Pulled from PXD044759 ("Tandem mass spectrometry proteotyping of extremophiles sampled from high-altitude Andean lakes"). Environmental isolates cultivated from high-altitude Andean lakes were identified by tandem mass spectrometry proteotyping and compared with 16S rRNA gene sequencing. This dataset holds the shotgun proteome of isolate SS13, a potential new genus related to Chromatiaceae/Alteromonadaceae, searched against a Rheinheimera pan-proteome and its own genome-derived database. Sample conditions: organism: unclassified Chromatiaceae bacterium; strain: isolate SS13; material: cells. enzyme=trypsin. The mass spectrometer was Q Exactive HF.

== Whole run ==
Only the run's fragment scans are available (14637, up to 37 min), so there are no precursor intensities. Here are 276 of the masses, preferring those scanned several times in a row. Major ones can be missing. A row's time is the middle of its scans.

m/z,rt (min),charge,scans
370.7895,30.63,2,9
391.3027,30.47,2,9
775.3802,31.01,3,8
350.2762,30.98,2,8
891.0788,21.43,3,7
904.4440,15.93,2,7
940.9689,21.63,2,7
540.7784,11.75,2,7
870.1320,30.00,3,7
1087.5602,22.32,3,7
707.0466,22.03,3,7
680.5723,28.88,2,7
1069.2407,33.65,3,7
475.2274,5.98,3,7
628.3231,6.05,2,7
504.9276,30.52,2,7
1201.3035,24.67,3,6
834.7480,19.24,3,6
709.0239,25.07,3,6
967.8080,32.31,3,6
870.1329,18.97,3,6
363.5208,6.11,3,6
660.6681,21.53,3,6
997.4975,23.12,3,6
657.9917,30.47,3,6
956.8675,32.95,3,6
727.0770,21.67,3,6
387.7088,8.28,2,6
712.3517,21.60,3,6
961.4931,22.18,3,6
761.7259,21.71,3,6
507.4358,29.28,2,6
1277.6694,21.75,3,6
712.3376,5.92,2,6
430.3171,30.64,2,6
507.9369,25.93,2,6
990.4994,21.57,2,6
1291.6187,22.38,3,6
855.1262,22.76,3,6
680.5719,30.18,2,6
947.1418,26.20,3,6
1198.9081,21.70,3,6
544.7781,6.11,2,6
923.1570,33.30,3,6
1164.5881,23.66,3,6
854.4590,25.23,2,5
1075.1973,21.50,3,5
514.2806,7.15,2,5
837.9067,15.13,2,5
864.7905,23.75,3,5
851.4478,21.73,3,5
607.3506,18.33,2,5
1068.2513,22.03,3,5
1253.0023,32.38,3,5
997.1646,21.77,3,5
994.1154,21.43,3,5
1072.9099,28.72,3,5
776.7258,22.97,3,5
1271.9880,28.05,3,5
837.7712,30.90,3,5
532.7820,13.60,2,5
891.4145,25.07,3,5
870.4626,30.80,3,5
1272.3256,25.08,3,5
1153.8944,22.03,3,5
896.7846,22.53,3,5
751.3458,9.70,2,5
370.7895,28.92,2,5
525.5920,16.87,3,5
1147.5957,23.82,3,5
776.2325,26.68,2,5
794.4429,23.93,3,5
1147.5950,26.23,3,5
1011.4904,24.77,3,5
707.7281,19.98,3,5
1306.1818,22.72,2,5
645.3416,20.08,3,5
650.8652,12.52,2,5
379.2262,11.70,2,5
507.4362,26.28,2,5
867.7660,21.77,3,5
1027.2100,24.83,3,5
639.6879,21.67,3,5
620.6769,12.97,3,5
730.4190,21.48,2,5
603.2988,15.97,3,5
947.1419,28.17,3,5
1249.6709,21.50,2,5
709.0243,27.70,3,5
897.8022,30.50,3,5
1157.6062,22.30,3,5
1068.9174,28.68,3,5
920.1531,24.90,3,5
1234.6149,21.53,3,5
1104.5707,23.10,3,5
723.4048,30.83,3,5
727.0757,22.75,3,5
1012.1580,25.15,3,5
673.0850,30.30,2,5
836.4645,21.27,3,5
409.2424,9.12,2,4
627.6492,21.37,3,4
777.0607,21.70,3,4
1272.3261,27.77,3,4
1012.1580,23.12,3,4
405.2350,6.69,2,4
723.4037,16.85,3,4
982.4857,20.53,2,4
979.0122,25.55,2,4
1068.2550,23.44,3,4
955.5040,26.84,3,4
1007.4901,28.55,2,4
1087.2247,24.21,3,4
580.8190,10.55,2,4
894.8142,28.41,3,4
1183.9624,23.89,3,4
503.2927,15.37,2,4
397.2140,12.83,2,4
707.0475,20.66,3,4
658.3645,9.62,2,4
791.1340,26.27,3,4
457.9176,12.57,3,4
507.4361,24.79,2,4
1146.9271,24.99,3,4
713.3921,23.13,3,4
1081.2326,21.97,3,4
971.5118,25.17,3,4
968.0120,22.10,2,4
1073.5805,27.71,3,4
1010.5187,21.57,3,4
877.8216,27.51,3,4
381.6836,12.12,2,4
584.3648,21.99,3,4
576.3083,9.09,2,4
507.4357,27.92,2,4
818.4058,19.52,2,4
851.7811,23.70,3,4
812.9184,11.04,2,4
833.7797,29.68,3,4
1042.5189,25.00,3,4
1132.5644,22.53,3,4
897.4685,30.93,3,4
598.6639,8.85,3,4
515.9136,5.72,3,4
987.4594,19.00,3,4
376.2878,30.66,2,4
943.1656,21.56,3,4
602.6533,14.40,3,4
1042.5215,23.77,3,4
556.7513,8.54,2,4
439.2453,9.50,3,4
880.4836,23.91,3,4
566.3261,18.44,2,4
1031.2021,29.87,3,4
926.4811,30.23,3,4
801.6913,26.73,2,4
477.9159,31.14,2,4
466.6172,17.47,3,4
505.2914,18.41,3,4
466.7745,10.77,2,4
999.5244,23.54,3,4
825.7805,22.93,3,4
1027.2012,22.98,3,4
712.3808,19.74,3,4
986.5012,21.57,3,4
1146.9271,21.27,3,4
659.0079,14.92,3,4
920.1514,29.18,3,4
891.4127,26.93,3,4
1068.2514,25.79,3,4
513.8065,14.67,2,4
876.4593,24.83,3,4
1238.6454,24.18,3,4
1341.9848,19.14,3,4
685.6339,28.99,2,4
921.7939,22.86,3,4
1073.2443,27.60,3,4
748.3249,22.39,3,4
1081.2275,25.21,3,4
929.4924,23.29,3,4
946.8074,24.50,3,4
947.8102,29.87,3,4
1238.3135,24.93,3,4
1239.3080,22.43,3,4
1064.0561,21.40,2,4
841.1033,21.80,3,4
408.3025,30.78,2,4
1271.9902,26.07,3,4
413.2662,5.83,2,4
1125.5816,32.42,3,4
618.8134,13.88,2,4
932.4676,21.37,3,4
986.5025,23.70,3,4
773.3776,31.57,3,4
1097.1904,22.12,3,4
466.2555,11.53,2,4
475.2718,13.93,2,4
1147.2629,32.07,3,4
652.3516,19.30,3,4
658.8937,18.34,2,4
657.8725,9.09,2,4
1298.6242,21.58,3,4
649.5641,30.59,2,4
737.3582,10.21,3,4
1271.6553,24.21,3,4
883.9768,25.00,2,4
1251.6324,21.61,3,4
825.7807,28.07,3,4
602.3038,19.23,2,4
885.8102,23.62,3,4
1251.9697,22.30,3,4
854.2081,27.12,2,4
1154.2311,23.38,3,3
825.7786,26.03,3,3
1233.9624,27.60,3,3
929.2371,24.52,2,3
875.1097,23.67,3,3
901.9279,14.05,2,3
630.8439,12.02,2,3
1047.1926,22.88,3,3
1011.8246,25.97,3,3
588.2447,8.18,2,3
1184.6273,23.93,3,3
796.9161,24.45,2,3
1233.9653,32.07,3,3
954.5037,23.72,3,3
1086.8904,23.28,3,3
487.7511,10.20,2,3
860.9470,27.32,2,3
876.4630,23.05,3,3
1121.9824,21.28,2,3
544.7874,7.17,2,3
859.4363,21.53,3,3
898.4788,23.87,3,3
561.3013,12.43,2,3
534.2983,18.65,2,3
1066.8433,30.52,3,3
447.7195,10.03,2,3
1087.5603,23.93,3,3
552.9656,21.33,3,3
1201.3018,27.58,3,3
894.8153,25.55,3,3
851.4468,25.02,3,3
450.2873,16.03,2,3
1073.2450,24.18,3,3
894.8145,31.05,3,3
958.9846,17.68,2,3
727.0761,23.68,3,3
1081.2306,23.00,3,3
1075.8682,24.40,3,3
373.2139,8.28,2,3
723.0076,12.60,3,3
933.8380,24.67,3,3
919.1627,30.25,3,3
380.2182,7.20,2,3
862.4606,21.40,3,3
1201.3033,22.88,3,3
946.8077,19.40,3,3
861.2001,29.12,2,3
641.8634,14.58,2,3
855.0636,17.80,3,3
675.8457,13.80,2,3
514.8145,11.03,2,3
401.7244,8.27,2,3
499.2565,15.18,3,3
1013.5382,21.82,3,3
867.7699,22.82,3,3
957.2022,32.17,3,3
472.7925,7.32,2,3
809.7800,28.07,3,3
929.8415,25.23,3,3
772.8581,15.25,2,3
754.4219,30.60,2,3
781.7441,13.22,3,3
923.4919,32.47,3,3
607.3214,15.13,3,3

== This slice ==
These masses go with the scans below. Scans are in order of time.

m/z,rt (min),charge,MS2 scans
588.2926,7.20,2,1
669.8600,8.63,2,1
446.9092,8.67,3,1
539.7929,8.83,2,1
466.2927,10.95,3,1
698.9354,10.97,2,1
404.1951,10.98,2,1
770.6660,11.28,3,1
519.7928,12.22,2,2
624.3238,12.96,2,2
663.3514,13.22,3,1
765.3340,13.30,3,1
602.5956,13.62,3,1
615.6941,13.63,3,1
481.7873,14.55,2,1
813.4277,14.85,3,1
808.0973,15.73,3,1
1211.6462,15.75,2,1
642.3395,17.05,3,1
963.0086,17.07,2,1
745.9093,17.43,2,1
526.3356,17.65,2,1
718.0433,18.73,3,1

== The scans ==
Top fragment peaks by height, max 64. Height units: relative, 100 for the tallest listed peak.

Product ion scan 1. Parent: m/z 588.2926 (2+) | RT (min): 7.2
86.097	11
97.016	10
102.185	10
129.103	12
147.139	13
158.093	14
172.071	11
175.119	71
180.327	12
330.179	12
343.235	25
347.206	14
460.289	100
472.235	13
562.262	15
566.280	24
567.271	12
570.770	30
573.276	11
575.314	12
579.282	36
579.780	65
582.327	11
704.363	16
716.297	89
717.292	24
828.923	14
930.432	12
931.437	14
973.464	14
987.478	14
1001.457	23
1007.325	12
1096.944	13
Putative peptide: GNGSREDITAR (0.99)
Peaks accounted for: imm L/I = 86.097 | y1-NH3+ = 158.093 | b2+ = 172.071 | y1+ = 175.119 | y3-NH3+ = 330.179 | y3+ = 347.206 | y4+ = 460.289 | b5+ = 472.235 | y5+ = 575.314 | parent-H2O++ = 579.282 | parent-NH3++ = 579.780 | y6+ = 704.363 | b7+ = 716.297 | b9+ = 930.432 | y9-NH3+ = 987.478 | b10+ = 1001.457

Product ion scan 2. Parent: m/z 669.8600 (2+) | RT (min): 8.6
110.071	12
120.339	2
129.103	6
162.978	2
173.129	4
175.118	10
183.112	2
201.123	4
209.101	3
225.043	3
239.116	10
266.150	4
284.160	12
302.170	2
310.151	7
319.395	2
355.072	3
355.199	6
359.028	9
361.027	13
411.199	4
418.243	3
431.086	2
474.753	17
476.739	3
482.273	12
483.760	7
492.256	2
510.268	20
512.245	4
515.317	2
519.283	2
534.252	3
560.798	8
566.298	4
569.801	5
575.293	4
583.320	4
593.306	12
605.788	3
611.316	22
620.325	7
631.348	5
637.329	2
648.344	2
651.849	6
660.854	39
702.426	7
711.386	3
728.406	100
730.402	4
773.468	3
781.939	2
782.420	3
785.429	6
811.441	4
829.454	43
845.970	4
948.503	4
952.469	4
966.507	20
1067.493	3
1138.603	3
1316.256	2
Putative peptide: VTTAHTPGGTGALR (0.99)
Peaks accounted for: imm H = 110.071 | a2+ = 173.129 | y1+ = 175.118 | b2-H2O+ = 183.112 | b2+ = 201.123 | int(HT) = 239.116 | b3-H2O+ = 284.160 | b3+ = 302.170 | int(TAH) = 310.151 | b4-H2O+ = 355.199 | int(TTAH) = 411.199 | y10-H2O++ = 474.753 | a5+ = 482.273 | y10++ = 483.760 | b5-H2O+ = 492.256 | b5+ = 510.268 | y11++ = 519.283 | y12-H2O++ = 560.798 | y12++ = 569.801 | a6+ = 583.320 | b6-H2O+ = 593.306 | b6+ = 611.316 | y13++ = 620.325 | y7+ = 631.348 | parent-H2O++ = 660.854 | y8-NH3+ = 711.386 | y8+ = 728.406 | y9-H2O+ = 811.441 | y9+ = 829.454 | y10-H2O+ = 948.503 | y10+ = 966.507 | y12+ = 1138.603

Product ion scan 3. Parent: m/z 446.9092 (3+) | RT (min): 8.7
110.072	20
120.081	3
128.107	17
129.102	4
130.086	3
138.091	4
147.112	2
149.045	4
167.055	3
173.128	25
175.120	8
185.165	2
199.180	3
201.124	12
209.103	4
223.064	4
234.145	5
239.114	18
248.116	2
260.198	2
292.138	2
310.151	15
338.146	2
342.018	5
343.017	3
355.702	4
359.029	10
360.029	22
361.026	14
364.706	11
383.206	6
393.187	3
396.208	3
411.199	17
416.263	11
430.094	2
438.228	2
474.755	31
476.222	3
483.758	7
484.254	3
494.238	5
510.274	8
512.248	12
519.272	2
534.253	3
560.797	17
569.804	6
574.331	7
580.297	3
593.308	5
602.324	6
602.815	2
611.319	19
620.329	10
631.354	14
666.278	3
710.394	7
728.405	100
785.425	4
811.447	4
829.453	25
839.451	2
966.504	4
The same neutral mass as scan 2, at another charge and at about the same time. The peaks in common include that scan's y7+, y8+, y9+, y10+, y10++, y11++, y12++ and y13++.
Putative peptide: VTTAHTPGGTGALR (0.99)
Peaks accounted for: imm H = 110.072 | a2+ = 173.128 | y1+ = 175.120 | b2+ = 201.124 | int(AH) = 209.103 | int(HT) = 239.114 | int(TAH) = 310.151 | y8-H2O++ = 355.702 | y8++ = 364.706 | int(HTPG) = 393.187 | int(TTAH) = 411.199 | y4+ = 416.263 | y10-H2O++ = 474.755 | y10++ = 483.758 | b5+ = 510.274 | y11++ = 519.272 | y12-H2O++ = 560.797 | y12++ = 569.804 | y6+ = 574.331 | b6-H2O+ = 593.308 | b6+ = 611.319 | y13++ = 620.329 | y7+ = 631.354 | y8-H2O+ = 710.394 | y8+ = 728.405 | y9-H2O+ = 811.447 | y9+ = 829.453 | y10+ = 966.504

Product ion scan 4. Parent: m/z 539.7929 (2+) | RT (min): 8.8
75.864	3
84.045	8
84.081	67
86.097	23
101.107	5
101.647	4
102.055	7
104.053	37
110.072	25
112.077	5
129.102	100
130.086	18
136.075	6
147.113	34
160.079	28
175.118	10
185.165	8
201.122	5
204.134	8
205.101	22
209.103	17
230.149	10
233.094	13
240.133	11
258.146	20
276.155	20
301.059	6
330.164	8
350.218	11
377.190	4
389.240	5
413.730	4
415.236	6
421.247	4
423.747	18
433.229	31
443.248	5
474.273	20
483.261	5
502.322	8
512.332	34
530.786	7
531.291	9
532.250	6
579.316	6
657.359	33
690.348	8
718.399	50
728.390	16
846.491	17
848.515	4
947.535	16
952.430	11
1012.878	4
Putative peptide: MTKSELIEK (0.99)
Peaks accounted for: imm E-H2O = 84.045 | imm K-NH3 = 84.081 | imm L/I = 86.097 | imm K = 101.107 | imm E = 102.055 | imm M = 104.053 | y1-H2O+ = 129.102 | y1-NH3+ = 130.086 | y1+ = 147.113 | a2+ = 205.101 | int(TK) = 230.149 | b2+ = 233.094 | y2-H2O+ = 258.146 | y2+ = 276.155 | int(SEL) = 330.164 | y3+ = 389.240 | y7-NH3++ = 415.236 | y7++ = 423.747 | int(SELI) = 443.248 | y8++ = 474.273 | y4+ = 502.322 | parent-H2O++ = 530.786 | b6+ = 690.348 | y6+ = 718.399 | y7+ = 846.491 | y8+ = 947.535

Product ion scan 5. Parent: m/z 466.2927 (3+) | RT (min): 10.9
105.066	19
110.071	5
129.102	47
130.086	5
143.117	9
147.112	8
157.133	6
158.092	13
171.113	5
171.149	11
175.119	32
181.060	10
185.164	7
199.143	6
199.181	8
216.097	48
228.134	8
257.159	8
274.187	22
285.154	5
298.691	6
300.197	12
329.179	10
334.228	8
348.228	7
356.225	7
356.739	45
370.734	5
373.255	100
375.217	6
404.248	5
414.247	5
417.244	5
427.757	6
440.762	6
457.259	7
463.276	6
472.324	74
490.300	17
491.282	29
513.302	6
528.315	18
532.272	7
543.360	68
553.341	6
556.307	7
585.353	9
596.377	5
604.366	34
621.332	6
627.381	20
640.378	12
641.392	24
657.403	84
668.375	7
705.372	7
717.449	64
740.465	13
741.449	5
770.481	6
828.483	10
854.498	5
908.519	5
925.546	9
Putative peptide: VKKGDVLNAVVVR (0.98)
Peaks accounted for: int(AV-CO) = 143.117 | y1-NH3+ = 158.092 | int(AV) = 171.113 | int(VV-CO) = 171.149 | y1+ = 175.119 | int(VV) = 199.143 | int(LN) = 228.134 | y2-NH3+ = 257.159 | y2+ = 274.187 | int(NAV) = 285.154 | y3-NH3+ = 356.225 | b7++ = 370.734 | y3+ = 373.255 | b8++ = 427.757 | b9++ = 463.276 | y4+ = 472.324 | b5+ = 528.315 | y5+ = 543.360 | b11-H2O++ = 553.341 | y11++ = 585.353 | b6+ = 627.381 | y6-NH3+ = 640.378 | y6+ = 657.403 | b7+ = 740.465 | y7+ = 770.481 | b9-NH3+ = 908.519 | b9+ = 925.546

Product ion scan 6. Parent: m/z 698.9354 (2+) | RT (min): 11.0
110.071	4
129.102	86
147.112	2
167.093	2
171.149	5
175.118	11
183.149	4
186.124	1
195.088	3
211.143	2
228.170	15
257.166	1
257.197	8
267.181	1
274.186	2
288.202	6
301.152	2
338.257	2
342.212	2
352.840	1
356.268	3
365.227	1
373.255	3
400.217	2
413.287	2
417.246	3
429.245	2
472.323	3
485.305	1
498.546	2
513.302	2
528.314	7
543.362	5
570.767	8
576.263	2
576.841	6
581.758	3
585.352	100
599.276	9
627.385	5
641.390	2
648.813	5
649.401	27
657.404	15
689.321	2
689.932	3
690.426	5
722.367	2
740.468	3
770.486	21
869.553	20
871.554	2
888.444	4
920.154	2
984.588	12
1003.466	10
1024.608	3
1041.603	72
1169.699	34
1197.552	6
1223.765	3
The same neutral mass as scan 5, in a different charge state and at about the same time. The peaks in common include that scan's y1+, y2+, y3+, y4+, y5+, y6+, y7+ and y11++.
Putative peptide: VKKGDVLNAVVVR (0.99)
Peaks accounted for: y1+ = 175.118 | int(KG) = 186.124 | b2-NH3+ = 211.143 | b2+ = 228.170 | int(KK) = 257.197 | y2+ = 274.186 | int(KGD) = 301.152 | b3-H2O+ = 338.257 | b3+ = 356.268 | y3+ = 373.255 | int(KGDV) = 400.217 | b4+ = 413.287 | int(KKGD) = 429.245 | y4+ = 472.323 | b5+ = 528.314 | y5+ = 543.362 | y11-NH3++ = 576.841 | y11++ = 585.352 | b6+ = 627.385 | y12++ = 649.401 | y6+ = 657.404 | parent-H2O++ = 689.932 | parent-NH3++ = 690.426 | b7+ = 740.468 | y7+ = 770.486 | y8+ = 869.553 | y9+ = 984.588 | b10+ = 1024.608 | y10+ = 1041.603 | y11+ = 1169.699

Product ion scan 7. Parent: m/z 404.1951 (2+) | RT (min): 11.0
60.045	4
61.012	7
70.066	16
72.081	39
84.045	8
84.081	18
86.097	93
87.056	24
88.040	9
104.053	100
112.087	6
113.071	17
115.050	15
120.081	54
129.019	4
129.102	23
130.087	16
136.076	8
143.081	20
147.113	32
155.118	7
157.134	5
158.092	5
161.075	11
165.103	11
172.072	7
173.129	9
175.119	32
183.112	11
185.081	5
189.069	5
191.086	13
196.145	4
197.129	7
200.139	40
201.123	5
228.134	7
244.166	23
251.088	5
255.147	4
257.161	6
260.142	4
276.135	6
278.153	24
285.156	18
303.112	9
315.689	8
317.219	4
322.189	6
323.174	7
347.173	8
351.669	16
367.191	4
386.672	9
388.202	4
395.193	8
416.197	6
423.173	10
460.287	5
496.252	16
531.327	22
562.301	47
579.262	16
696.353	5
Putative peptide: GGMGNLMK (0.50) / GGMGNIMK (0.50)
The I/L forms fit the peaks equally well.
Fragments explained for the leading candidate: imm K-NH3 = 84.081 | imm L/I = 86.097 | a2+ = 87.056 | imm M = 104.053 | b2+ = 115.050 | y1-H2O+ = 129.102 | y1-NH3+ = 130.087 | y1+ = 147.113 | y2-H2O+ = 260.142 | y2+ = 278.153 | int(GNL) = 285.156 | b4+ = 303.112 | y6++ = 347.173 | parent-H2O++ = 395.193 | int(MGNL) = 416.197 | y5+ = 562.301

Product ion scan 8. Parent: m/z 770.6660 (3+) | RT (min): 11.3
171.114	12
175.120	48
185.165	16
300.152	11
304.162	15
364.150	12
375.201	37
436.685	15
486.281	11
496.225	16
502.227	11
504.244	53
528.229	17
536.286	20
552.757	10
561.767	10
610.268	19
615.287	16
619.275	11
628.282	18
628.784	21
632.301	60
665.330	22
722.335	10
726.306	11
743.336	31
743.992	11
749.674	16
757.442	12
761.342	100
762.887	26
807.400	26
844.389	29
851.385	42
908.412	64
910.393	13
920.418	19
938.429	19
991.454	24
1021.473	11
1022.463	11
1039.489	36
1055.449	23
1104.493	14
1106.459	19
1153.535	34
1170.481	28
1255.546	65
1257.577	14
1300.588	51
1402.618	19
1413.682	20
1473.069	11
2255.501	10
Putative peptide: LGEVHEGESTTDFM[+15.9949]EQEAER (0.99)
Peaks accounted for: b2+ = 171.114 | y1+ = 175.120 | b3+ = 300.152 | y2+ = 304.162 | int(TDF) = 364.150 | y3+ = 375.201 | y4+ = 504.244 | y8++ = 528.229 | b5+ = 536.286 | b11-H2O++ = 561.767 | b12-H2O++ = 619.275 | b12++ = 628.282 | b12++ iso1 = 628.784 | y5+ = 632.301 | b6+ = 665.330 | y6-H2O+ = 743.336 | y6+ = 761.342 | y7-CH4SO+ = 844.389 | b8+ = 851.385 | b9-H2O+ = 920.418 | b9+ = 938.429 | y8-CH4SO+ = 991.454 | b10-H2O+ = 1021.473 | b10+ = 1039.489 | y8+ = 1055.449 | y9+ = 1170.481 | b12+ = 1255.546 | b13+ = 1402.618

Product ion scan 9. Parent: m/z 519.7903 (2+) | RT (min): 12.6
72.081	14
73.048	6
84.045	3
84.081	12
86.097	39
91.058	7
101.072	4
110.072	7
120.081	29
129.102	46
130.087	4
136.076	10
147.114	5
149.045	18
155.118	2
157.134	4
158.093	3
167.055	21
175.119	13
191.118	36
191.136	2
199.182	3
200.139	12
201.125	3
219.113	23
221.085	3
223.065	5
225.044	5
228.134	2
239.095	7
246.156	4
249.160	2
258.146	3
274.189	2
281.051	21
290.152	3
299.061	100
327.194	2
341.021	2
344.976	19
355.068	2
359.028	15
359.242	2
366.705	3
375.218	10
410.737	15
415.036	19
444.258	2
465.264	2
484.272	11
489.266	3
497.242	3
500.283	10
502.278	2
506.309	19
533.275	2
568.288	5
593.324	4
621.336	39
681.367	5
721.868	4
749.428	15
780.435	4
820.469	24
Putative peptide: AFAKDFLAR (0.99)
Peaks accounted for: imm K-NH3 = 84.081 | imm L/I = 86.097 | imm F = 120.081 | y1-NH3+ = 158.093 | y1+ = 175.119 | a2+ = 191.118 | b2+ = 219.113 | y2+ = 246.156 | b3+ = 290.152 | y3+ = 359.242 | y6-NH3++ = 366.705 | y6++ = 375.218 | y7++ = 410.737 | y8++ = 484.272 | y4+ = 506.309 | b5+ = 533.275 | y5+ = 621.336 | y6+ = 749.428 | y7+ = 820.469

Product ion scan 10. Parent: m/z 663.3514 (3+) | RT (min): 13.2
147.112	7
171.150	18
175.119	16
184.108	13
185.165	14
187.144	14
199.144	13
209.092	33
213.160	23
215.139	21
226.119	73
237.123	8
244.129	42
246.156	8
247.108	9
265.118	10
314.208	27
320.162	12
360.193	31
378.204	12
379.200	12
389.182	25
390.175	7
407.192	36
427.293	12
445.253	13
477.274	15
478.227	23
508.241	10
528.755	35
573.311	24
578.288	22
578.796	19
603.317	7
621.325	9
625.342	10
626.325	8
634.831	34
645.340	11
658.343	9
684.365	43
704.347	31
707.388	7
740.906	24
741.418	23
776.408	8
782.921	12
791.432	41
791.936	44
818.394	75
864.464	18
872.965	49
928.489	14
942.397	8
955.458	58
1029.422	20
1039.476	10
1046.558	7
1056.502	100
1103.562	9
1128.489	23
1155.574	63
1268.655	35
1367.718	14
Putative peptide: DKYTIVIVTHNMQQAAR (0.99)
Peaks accounted for: y1+ = 175.119 | int(IV-CO) = 185.165 | int(TI-CO) = 187.144 | int(IV) = 213.160 | int(TI) = 215.139 | b2-H2O+ = 226.119 | int(YT-CO) = 237.123 | b2+ = 244.129 | y2+ = 246.156 | int(YT-H2O) = 247.108 | int(YT) = 265.118 | int(TIV) = 314.208 | int(YTI-H2O) = 360.193 | int(YTI) = 378.204 | a3+ = 379.200 | b3-H2O+ = 389.182 | b3+ = 407.192 | int(TIVI) = 427.293 | y4+ = 445.253 | int(YTIV) = 477.274 | y8++ = 478.227 | b4+ = 508.241 | y9++ = 528.755 | y5+ = 573.311 | y10++ = 578.288 | b5-H2O+ = 603.317 | b5+ = 621.325 | y11++ = 634.831 | y12++ = 684.365 | y6+ = 704.347 | y13++ = 740.906 | y14-NH3++ = 782.921 | y14++ = 791.432 | y14++ iso1 = 791.936 | y7+ = 818.394 | y15++ = 872.965 | y16-NH3++ = 928.489 | y8+ = 955.458 | y9-NH3+ = 1039.476 | y9+ = 1056.502 | y10+ = 1155.574 | y11+ = 1268.655 | y12+ = 1367.718

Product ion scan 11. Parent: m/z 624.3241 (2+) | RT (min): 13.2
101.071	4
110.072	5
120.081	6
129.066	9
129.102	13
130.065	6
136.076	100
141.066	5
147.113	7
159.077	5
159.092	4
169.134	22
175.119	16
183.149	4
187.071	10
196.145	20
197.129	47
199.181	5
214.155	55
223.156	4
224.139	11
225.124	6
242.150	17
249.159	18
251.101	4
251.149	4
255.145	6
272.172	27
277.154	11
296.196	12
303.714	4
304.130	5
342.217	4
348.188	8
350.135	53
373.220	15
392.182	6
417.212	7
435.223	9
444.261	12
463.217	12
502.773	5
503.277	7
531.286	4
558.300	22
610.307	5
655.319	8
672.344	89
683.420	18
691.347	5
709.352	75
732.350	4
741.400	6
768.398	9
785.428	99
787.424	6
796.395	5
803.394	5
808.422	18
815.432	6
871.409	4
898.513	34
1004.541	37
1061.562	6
Putative peptide: AN[+0.9840]YLLNNATPR (0.98)
Peaks accounted for: imm Y = 136.076 | a2+ = 159.077 | y1+ = 175.119 | b2+ = 187.071 | int(YL-CO) = 249.159 | y2-NH3+ = 255.145 | y2+ = 272.172 | int(YL) = 277.154 | b3+ = 350.135 | y3+ = 373.220 | int(N[+0.9840]YL) = 392.182 | a4+ = 435.223 | y4+ = 444.261 | b4+ = 463.217 | y9++ = 531.286 | y5+ = 558.300 | y6-NH3+ = 655.319 | y6+ = 672.344 | y7-NH3+ = 768.398 | y7+ = 785.428 | y8+ = 898.513

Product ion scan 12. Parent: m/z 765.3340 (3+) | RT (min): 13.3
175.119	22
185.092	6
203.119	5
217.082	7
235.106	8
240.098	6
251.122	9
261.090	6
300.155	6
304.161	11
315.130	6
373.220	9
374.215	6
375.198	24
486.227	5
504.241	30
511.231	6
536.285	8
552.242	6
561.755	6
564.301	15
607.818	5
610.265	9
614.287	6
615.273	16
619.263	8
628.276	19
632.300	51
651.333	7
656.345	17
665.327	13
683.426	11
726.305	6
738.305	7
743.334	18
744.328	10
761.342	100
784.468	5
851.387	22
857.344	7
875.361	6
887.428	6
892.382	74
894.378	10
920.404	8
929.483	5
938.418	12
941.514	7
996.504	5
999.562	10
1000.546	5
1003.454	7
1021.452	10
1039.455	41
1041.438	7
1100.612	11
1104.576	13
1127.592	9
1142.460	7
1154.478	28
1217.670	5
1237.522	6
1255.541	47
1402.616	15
Against scan 8, this peptide measures about 16.00 Da lighter. Shared peaks include that scan's b12++, b13+, y1+, y2+, y3+, y4+, y5+ and y6+. Shifted by that mass: that scan's y9+ to 1154.478.
Putative peptide: LGEVHEGESTTDFMEQEAER (0.99)
Peaks accounted for: y1+ = 175.119 | int(ES) = 217.082 | int(ME) = 261.090 | b3+ = 300.155 | y2+ = 304.161 | y3+ = 375.198 | y4-H2O+ = 486.227 | y4+ = 504.241 | b10-H2O++ = 511.231 | b5+ = 536.285 | b11-H2O++ = 561.755 | y5-H2O+ = 614.287 | y5-NH3+ = 615.273 | b12-H2O++ = 619.263 | b12++ = 628.276 | y5+ = 632.300 | b6+ = 665.327 | y6-H2O+ = 743.334 | y6+ = 761.342 | b8+ = 851.387 | y7-NH3+ = 875.361 | y7+ = 892.382 | b9-H2O+ = 920.404 | b9+ = 938.418 | b10-H2O+ = 1021.452 | y9+ = 1154.478 | b12-H2O+ = 1237.522 | b12+ = 1255.541 | b13+ = 1402.616

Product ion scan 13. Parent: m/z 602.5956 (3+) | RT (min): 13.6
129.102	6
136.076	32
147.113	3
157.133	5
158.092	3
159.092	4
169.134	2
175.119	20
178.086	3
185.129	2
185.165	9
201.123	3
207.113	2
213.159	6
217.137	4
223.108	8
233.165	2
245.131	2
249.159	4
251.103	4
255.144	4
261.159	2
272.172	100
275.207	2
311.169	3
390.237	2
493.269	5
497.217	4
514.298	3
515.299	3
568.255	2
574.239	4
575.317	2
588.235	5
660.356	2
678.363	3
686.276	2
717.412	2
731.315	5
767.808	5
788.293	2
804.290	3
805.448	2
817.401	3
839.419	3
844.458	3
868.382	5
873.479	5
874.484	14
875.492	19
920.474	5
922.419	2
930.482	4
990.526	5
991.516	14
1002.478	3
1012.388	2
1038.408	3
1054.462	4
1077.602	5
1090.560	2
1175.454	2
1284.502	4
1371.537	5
Putative peptide: YSDDWHYAHLMN[+0.9840]PR (0.99)
Peaks accounted for: imm Y = 136.076 | y1-NH3+ = 158.092 | imm W = 159.092 | y1+ = 175.119 | int(LM-CO) = 217.137 | a2+ = 223.108 | int(LM) = 245.131 | b2+ = 251.103 | y2-NH3+ = 255.144 | y2+ = 272.172 | int(HLMN[+0.9840]) = 497.217 | b9++ = 588.235 | b12++ = 767.808 | b6+ = 804.290 | y7+ = 839.419 | y8+ = 1002.478 | b9+ = 1175.454

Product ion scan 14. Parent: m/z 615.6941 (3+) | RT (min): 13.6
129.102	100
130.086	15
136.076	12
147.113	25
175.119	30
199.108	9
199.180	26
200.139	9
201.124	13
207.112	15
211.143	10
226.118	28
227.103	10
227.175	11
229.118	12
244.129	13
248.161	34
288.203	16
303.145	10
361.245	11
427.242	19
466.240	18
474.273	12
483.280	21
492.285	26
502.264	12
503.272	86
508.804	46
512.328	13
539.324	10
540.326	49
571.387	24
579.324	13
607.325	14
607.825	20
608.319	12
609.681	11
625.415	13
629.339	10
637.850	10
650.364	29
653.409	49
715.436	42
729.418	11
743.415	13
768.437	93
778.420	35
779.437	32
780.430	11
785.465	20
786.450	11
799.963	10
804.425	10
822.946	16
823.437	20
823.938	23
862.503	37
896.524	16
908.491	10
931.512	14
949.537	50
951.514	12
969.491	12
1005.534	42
Putative peptide: GRNVILDKSFGSPLITK (0.99)
Peaks accounted for: y1-H2O+ = 129.102 | y1-NH3+ = 130.086 | y1+ = 147.113 | y2+ = 248.161 | y3+ = 361.245 | b4+ = 427.242 | b9-H2O++ = 483.280 | b9++ = 492.285 | a5+ = 512.328 | y10++ = 539.324 | b5+ = 540.326 | y5+ = 571.387 | a6+ = 625.415 | b12-NH3++ = 629.339 | b12++ = 637.850 | b6+ = 653.409 | y7+ = 715.436 | b7+ = 768.437 | y8+ = 862.503 | b8+ = 896.524 | y9+ = 949.537

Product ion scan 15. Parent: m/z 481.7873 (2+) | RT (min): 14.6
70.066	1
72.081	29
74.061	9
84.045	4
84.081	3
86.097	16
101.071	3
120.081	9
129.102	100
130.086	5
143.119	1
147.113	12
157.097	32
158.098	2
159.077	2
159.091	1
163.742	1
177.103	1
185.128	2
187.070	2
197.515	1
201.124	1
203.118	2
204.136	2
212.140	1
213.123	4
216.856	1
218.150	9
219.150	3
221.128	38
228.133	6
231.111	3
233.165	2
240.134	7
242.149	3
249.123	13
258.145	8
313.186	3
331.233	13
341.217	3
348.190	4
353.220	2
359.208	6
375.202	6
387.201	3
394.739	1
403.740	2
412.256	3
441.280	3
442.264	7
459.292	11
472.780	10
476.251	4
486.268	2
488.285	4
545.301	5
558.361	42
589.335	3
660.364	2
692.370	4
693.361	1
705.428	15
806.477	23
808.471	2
Putative peptide: GVTFVQLAK (0.99)
Peaks accounted for: imm V = 72.081 | imm T = 74.061 | imm Q-NH3 = 84.045 | imm K-NH3 = 84.081 | imm L/I = 86.097 | imm Q = 101.071 | imm F = 120.081 | a2+ = 129.102 | y1-NH3+ = 130.086 | y1+ = 147.113 | b2+ = 157.097 | int(LA) = 185.128 | y2-NH3+ = 201.124 | y2+ = 218.150 | int(TF-CO) = 221.128 | int(VQ) = 228.133 | int(TF-H2O) = 231.111 | b3-H2O+ = 240.134 | int(QL) = 242.149 | int(TF) = 249.123 | b3+ = 258.145 | int(QLA) = 313.186 | y3+ = 331.233 | int(VQL) = 341.217 | int(VTF) = 348.190 | y6++ = 353.220 | int(FVQ) = 375.202 | b4-H2O+ = 387.201 | y7-H2O++ = 394.739 | y7++ = 403.740 | int(VQLA) = 412.256 | y4-H2O+ = 441.280 | y4-NH3+ = 442.264 | y4+ = 459.292 | parent-H2O++ = 472.780 | int(TFVQ) = 476.251 | b5-H2O+ = 486.268 | int(FVQL) = 488.285 | y5+ = 558.361 | y6+ = 705.428 | y7+ = 806.477

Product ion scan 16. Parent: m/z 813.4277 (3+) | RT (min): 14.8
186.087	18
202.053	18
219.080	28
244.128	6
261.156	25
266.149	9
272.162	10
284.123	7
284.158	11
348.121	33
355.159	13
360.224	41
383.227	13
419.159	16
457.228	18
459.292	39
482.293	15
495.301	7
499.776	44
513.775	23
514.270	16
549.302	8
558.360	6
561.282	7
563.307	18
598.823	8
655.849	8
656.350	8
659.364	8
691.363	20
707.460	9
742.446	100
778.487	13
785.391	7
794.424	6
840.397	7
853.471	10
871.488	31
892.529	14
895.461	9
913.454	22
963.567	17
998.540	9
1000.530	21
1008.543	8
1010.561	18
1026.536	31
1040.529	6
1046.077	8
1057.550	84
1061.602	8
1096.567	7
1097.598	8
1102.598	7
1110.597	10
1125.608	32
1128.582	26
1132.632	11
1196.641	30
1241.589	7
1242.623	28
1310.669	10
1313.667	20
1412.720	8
Putative peptide: AM[+15.9949]EAPLRQIVANAGEEPSVVVNK (0.99)
Peaks accounted for: int(AN) = 186.087 | b2+ = 219.080 | y2-NH3+ = 244.128 | y2+ = 261.156 | int(PSV-H2O) = 266.149 | b3-CH4SO+ = 284.123 | int(PSV) = 284.158 | b3+ = 348.121 | b4-CH4SO+ = 355.159 | y3+ = 360.224 | int(PSVV) = 383.227 | b4+ = 419.159 | b8++ = 457.228 | y4+ = 459.292 | int(PSVVV) = 482.293 | int(PLRQ) = 495.301 | b9++ = 513.775 | y5+ = 558.360 | b10++ = 563.307 | b11++ = 598.823 | b12++ = 655.849 | b12++ iso1 = 656.350 | b13++ = 691.363 | y7+ = 742.446 | b7+ = 785.391 | b16-NH3++ = 840.397 | y8-H2O+ = 853.471 | y8+ = 871.488 | b8+ = 913.454 | a9+ = 998.540 | y9+ = 1000.530 | y19++ = 1010.561 | b9+ = 1026.536 | y10-NH3+ = 1040.529 | y20++ = 1046.077 | y10+ = 1057.550 | b10-CH4SO+ = 1061.602 | y21++ = 1110.597 | b10+ = 1125.608 | y11+ = 1128.582 | b11+ = 1196.641 | y12+ = 1242.623 | y13+ = 1313.667 | y14+ = 1412.720

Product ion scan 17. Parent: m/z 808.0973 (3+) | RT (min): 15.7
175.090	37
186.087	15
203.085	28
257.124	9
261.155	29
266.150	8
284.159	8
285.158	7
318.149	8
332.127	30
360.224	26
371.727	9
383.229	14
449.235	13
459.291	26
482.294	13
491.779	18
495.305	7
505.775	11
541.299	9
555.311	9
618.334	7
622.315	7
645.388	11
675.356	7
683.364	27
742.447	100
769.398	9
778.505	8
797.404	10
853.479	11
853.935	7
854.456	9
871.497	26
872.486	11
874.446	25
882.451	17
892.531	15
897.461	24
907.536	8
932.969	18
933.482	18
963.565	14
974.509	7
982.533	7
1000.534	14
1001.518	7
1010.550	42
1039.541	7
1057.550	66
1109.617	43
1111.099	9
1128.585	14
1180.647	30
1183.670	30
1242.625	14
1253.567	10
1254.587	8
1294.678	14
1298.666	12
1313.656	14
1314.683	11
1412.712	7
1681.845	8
Against scan 16, the neutral mass is about 15.99 Da lighter. Shared peaks include scan 16's y7+, y8+, y9+, y10+, y11+, y12+, y13+ and y14+. Moved by the same mass, divided by the ion's charge: that scan's b2+ to 203.085, b3+ to 332.127, b7+ to 769.398, b8+ to 897.461, b8++ to 449.235.
Putative peptide: AMEAPLRQIVANAGEEPSVVVNK (0.99)
Peaks accounted for: a2+ = 175.090 | int(AN) = 186.087 | b2+ = 203.085 | int(ANA) = 257.124 | y2+ = 261.155 | int(PSV-H2O) = 266.150 | int(PSV) = 284.159 | int(VAN) = 285.158 | b3+ = 332.127 | y3+ = 360.224 | y7++ = 371.727 | int(PSVV) = 383.229 | b8++ = 449.235 | y4+ = 459.291 | int(PSVVV) = 482.294 | int(PLRQ) = 495.305 | b9++ = 505.775 | b10++ = 555.311 | y6+ = 645.388 | b13++ = 683.364 | y7+ = 742.447 | b7+ = 769.398 | y8-H2O+ = 853.479 | y8-NH3+ = 854.456 | y8+ = 871.497 | b8+ = 897.461 | b18++ = 932.969 | y9-H2O+ = 982.533 | y9+ = 1000.534 | b9+ = 1010.550 | y10-H2O+ = 1039.541 | y10+ = 1057.550 | b10+ = 1109.617 | y11+ = 1128.585 | b11+ = 1180.647 | y12+ = 1242.625 | b12+ = 1294.678 | y13+ = 1313.656 | y14+ = 1412.712

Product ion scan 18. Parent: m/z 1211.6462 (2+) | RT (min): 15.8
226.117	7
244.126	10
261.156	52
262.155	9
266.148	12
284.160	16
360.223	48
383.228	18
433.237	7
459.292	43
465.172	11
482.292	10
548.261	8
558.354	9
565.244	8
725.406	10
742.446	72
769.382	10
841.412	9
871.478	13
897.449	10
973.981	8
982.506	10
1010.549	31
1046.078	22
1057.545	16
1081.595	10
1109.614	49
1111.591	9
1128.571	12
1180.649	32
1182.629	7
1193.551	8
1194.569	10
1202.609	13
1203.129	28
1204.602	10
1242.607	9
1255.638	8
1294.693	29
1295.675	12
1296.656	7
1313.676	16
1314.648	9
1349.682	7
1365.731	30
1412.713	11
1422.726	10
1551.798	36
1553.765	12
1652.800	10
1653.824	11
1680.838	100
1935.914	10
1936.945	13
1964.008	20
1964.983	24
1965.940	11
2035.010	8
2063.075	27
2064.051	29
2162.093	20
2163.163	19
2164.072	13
The same neutral mass as scan 17, at another charge and at about the same time. Shared peaks include scan 17's y3+, y4+, y7+, y8+, y10+, y11+, y13+ and y14+.
Putative peptide: AMEAPLRQIVANAGEEPSVVVNK (0.99)
Peaks accounted for: y2-NH3+ = 244.126 | y2+ = 261.156 | int(PSV-H2O) = 266.148 | int(PSV) = 284.160 | y3+ = 360.223 | int(PSVV) = 383.228 | y4+ = 459.292 | y5+ = 558.354 | y7-NH3+ = 725.406 | y7+ = 742.446 | y8+ = 871.478 | b8+ = 897.449 | b19-NH3++ = 973.981 | b19++ = 982.506 | b9+ = 1010.549 | y20++ = 1046.078 | y10+ = 1057.545 | b10+ = 1109.614 | y11+ = 1128.571 | b11+ = 1180.649 | parent-NH3++ = 1203.129 | b12+ = 1294.693 | y13-H2O+ = 1295.675 | y13-NH3+ = 1296.656 | y13+ = 1313.676 | b13+ = 1365.731 | y14+ = 1412.713 | b14+ = 1422.726 | b15+ = 1551.798 | b16+ = 1680.838 | b19+ = 1964.008 | b20+ = 2063.075 | b21+ = 2162.093

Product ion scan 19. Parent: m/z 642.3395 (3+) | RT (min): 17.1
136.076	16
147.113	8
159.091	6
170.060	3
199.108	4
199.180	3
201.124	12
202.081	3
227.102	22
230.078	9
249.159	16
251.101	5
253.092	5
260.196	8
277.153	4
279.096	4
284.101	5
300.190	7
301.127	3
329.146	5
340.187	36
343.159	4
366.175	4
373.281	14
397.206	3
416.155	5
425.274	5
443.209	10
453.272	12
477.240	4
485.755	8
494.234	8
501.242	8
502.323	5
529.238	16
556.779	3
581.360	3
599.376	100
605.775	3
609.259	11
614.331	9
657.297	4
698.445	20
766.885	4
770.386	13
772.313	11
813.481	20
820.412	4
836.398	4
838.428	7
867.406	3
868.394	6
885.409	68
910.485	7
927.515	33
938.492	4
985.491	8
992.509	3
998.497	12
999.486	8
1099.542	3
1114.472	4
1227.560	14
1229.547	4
Putative peptide: LYDHIQDINDVPELLK (0.99)
Peaks accounted for: imm Y = 136.076 | y1+ = 147.113 | int(PE-CO) = 199.108 | int(ND-CO) = 202.081 | int(PE) = 227.102 | int(ND) = 230.078 | a2+ = 249.159 | int(YD-CO) = 251.101 | int(DH) = 253.092 | y2+ = 260.196 | b2+ = 277.153 | int(YD) = 279.096 | y5++ = 300.190 | int(NDV) = 329.146 | int(PEL) = 340.187 | int(DIN) = 343.159 | int(DHI) = 366.175 | y3+ = 373.281 | int(YDH) = 416.155 | b7++ = 443.209 | int(PELL) = 453.272 | int(DHIQ) = 494.234 | a4+ = 501.242 | y4+ = 502.323 | b4+ = 529.238 | b9++ = 556.779 | y5-H2O+ = 581.360 | y5+ = 599.376 | b10-NH3++ = 605.775 | y6+ = 698.445 | b6+ = 770.386 | y7+ = 813.481 | b7-H2O+ = 867.406 | b7-NH3+ = 868.394 | b7+ = 885.409 | y8-NH3+ = 910.485 | y8+ = 927.515 | b8+ = 998.497 | b10+ = 1227.560

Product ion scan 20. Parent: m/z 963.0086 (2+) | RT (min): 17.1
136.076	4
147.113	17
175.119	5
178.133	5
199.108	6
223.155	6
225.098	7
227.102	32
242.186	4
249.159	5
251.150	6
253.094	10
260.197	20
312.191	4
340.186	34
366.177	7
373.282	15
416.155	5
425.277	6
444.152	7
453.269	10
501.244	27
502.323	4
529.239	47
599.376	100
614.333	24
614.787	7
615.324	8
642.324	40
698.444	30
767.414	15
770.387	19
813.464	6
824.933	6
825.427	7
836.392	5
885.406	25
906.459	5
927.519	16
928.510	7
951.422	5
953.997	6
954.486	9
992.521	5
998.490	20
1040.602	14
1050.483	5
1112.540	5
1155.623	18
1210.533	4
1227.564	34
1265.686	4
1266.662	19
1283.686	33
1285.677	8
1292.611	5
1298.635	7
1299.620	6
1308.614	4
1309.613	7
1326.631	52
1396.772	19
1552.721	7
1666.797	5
The same neutral mass as scan 19, at another charge and at about the same time. The peaks in common include that scan's y1+, y2+, y3+, y4+, y5+, y6+, y7+ and y8+.
Putative peptide: LYDHIQDINDVPELLK (0.99)
Peaks accounted for: imm Y = 136.076 | y1+ = 147.113 | int(PE-CO) = 199.108 | int(HI-CO) = 223.155 | int(DH-CO) = 225.098 | int(PE) = 227.102 | y2-H2O+ = 242.186 | a2+ = 249.159 | int(HI) = 251.150 | int(DH) = 253.094 | y2+ = 260.197 | int(PEL) = 340.186 | int(DHI) = 366.177 | y3+ = 373.282 | int(YDH) = 416.155 | int(PELL) = 453.269 | a4+ = 501.244 | y4+ = 502.323 | b4+ = 529.239 | y5+ = 599.376 | a5+ = 614.333 | b5+ = 642.324 | y6+ = 698.444 | y13++ = 767.414 | b6+ = 770.387 | y7+ = 813.464 | y14++ = 824.933 | b7+ = 885.406 | y15++ = 906.459 | y8+ = 927.519 | parent-H2O++ = 953.997 | parent-NH3++ = 954.486 | b8+ = 998.490 | y9+ = 1040.602 | b9+ = 1112.540 | y10+ = 1155.623 | b10-NH3+ = 1210.533 | b10+ = 1227.564 | y11-H2O+ = 1265.686 | y11-NH3+ = 1266.662 | y11+ = 1283.686 | a11+ = 1298.635 | b11-H2O+ = 1308.614 | b11-NH3+ = 1309.613 | b11+ = 1326.631 | y12+ = 1396.772 | b13+ = 1552.721

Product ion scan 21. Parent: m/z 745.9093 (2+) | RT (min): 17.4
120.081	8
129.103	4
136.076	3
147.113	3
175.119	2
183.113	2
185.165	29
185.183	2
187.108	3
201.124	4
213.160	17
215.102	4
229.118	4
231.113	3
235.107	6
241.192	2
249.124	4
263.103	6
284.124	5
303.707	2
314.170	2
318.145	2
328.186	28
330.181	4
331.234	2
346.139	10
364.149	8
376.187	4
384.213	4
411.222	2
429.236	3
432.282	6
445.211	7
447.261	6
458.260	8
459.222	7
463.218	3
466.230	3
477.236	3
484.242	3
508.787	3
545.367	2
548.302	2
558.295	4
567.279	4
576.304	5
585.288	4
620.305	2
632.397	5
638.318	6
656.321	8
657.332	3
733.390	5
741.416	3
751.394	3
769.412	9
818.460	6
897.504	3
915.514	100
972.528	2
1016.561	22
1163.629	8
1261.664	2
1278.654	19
Putative peptide: VLDFTPGESLTALK (0.99)
Peaks accounted for: imm F = 120.081 | y1-H2O+ = 129.103 | y1+ = 147.113 | int(SL-H2O) = 183.113 | a2+ = 185.165 | int(SL) = 201.124 | b2+ = 213.160 | int(LD) = 229.118 | int(FT-H2O) = 231.113 | int(DF-CO) = 235.107 | int(FT) = 249.124 | int(DF) = 263.103 | int(PGE) = 284.124 | b3+ = 328.186 | y3+ = 331.234 | int(DFT-H2O) = 346.139 | int(DFT) = 364.149 | int(LDF) = 376.187 | y4+ = 432.282 | y9++ = 458.260 | int(LDFT) = 477.236 | int(PGESL) = 484.242 | y10++ = 508.787 | y5+ = 545.367 | b5-H2O+ = 558.295 | b5+ = 576.304 | int(PGESLT) = 585.288 | y6+ = 632.397 | y8+ = 818.460 | y9-H2O+ = 897.504 | y9+ = 915.514 | y10+ = 1016.561 | y11+ = 1163.629 | y12+ = 1278.654

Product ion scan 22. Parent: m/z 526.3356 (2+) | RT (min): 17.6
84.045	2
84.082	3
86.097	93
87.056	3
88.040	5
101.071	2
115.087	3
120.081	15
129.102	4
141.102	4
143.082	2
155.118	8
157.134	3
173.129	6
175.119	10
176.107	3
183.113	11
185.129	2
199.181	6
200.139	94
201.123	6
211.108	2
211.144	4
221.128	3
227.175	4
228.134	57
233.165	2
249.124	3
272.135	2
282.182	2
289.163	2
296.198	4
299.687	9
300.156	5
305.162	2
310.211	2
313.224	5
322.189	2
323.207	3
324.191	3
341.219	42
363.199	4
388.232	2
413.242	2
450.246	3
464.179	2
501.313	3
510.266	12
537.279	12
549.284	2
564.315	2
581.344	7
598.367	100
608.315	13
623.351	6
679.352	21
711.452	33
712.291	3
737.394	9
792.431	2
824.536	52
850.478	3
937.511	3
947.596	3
Putative peptide: QVLLPLVNR (0.99)
Peaks accounted for: imm Q-NH3 = 84.045 | imm L/I = 86.097 | imm N = 87.056 | a1+ = 101.071 | y1+ = 175.119 | int(LL-CO) = 199.181 | a2+ = 200.139 | b2-NH3+ = 211.108 | int(LP) = 211.144 | int(LL) = 227.175 | b2+ = 228.134 | y2-NH3+ = 272.135 | y2+ = 289.163 | y5++ = 299.687 | int(PLV) = 310.211 | a3+ = 313.224 | b3-H2O+ = 323.207 | b3-NH3+ = 324.191 | b3+ = 341.219 | y3+ = 388.232 | y4+ = 501.313 | y5-NH3+ = 581.344 | y5+ = 598.367 | y6+ = 711.452 | y7+ = 824.536

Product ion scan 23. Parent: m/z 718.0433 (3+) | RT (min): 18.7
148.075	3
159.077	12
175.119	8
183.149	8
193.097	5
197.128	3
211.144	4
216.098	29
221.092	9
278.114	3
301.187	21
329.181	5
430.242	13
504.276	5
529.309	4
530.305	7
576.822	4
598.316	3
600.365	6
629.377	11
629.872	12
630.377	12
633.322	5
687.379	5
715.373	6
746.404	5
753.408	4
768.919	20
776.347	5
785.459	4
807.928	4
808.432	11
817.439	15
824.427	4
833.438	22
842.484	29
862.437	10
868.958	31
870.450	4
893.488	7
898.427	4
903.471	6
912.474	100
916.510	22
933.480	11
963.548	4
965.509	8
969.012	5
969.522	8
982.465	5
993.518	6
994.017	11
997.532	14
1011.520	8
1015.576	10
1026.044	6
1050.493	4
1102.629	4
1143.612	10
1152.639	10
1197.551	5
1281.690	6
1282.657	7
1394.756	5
Putative peptide: unidentified

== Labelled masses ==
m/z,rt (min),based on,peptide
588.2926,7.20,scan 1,GNGSREDITAR
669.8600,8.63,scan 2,VTTAHTPGGTGALR
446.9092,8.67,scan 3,VTTAHTPGGTGALR
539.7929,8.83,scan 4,MTKSELIEK
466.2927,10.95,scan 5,VKKGDVLNAVVVR
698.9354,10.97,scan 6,VKKGDVLNAVVVR
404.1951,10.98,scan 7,GGMGNLMK (I or L uncertain)
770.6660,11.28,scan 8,LGEVHEGESTTDFM[+15.9949]EQEAER
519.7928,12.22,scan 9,AFAKDFLAR
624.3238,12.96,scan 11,AN[+0.9840]YLLNNATPR
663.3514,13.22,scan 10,DKYTIVIVTHNMQQAAR
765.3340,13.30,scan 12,LGEVHEGESTTDFMEQEAER
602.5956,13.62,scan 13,YSDDWHYAHLMN[+0.9840]PR
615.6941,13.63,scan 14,GRNVILDKSFGSPLITK
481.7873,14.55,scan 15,GVTFVQLAK
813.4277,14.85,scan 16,AM[+15.9949]EAPLRQIVANAGEEPSVVVNK
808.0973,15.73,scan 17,AMEAPLRQIVANAGEEPSVVVNK
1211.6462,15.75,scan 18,AMEAPLRQIVANAGEEPSVVVNK
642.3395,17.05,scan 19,LYDHIQDINDVPELLK
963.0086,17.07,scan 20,LYDHIQDINDVPELLK
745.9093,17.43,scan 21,VLDFTPGESLTALK
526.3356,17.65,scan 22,QVLLPLVNR
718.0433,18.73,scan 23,unlabelled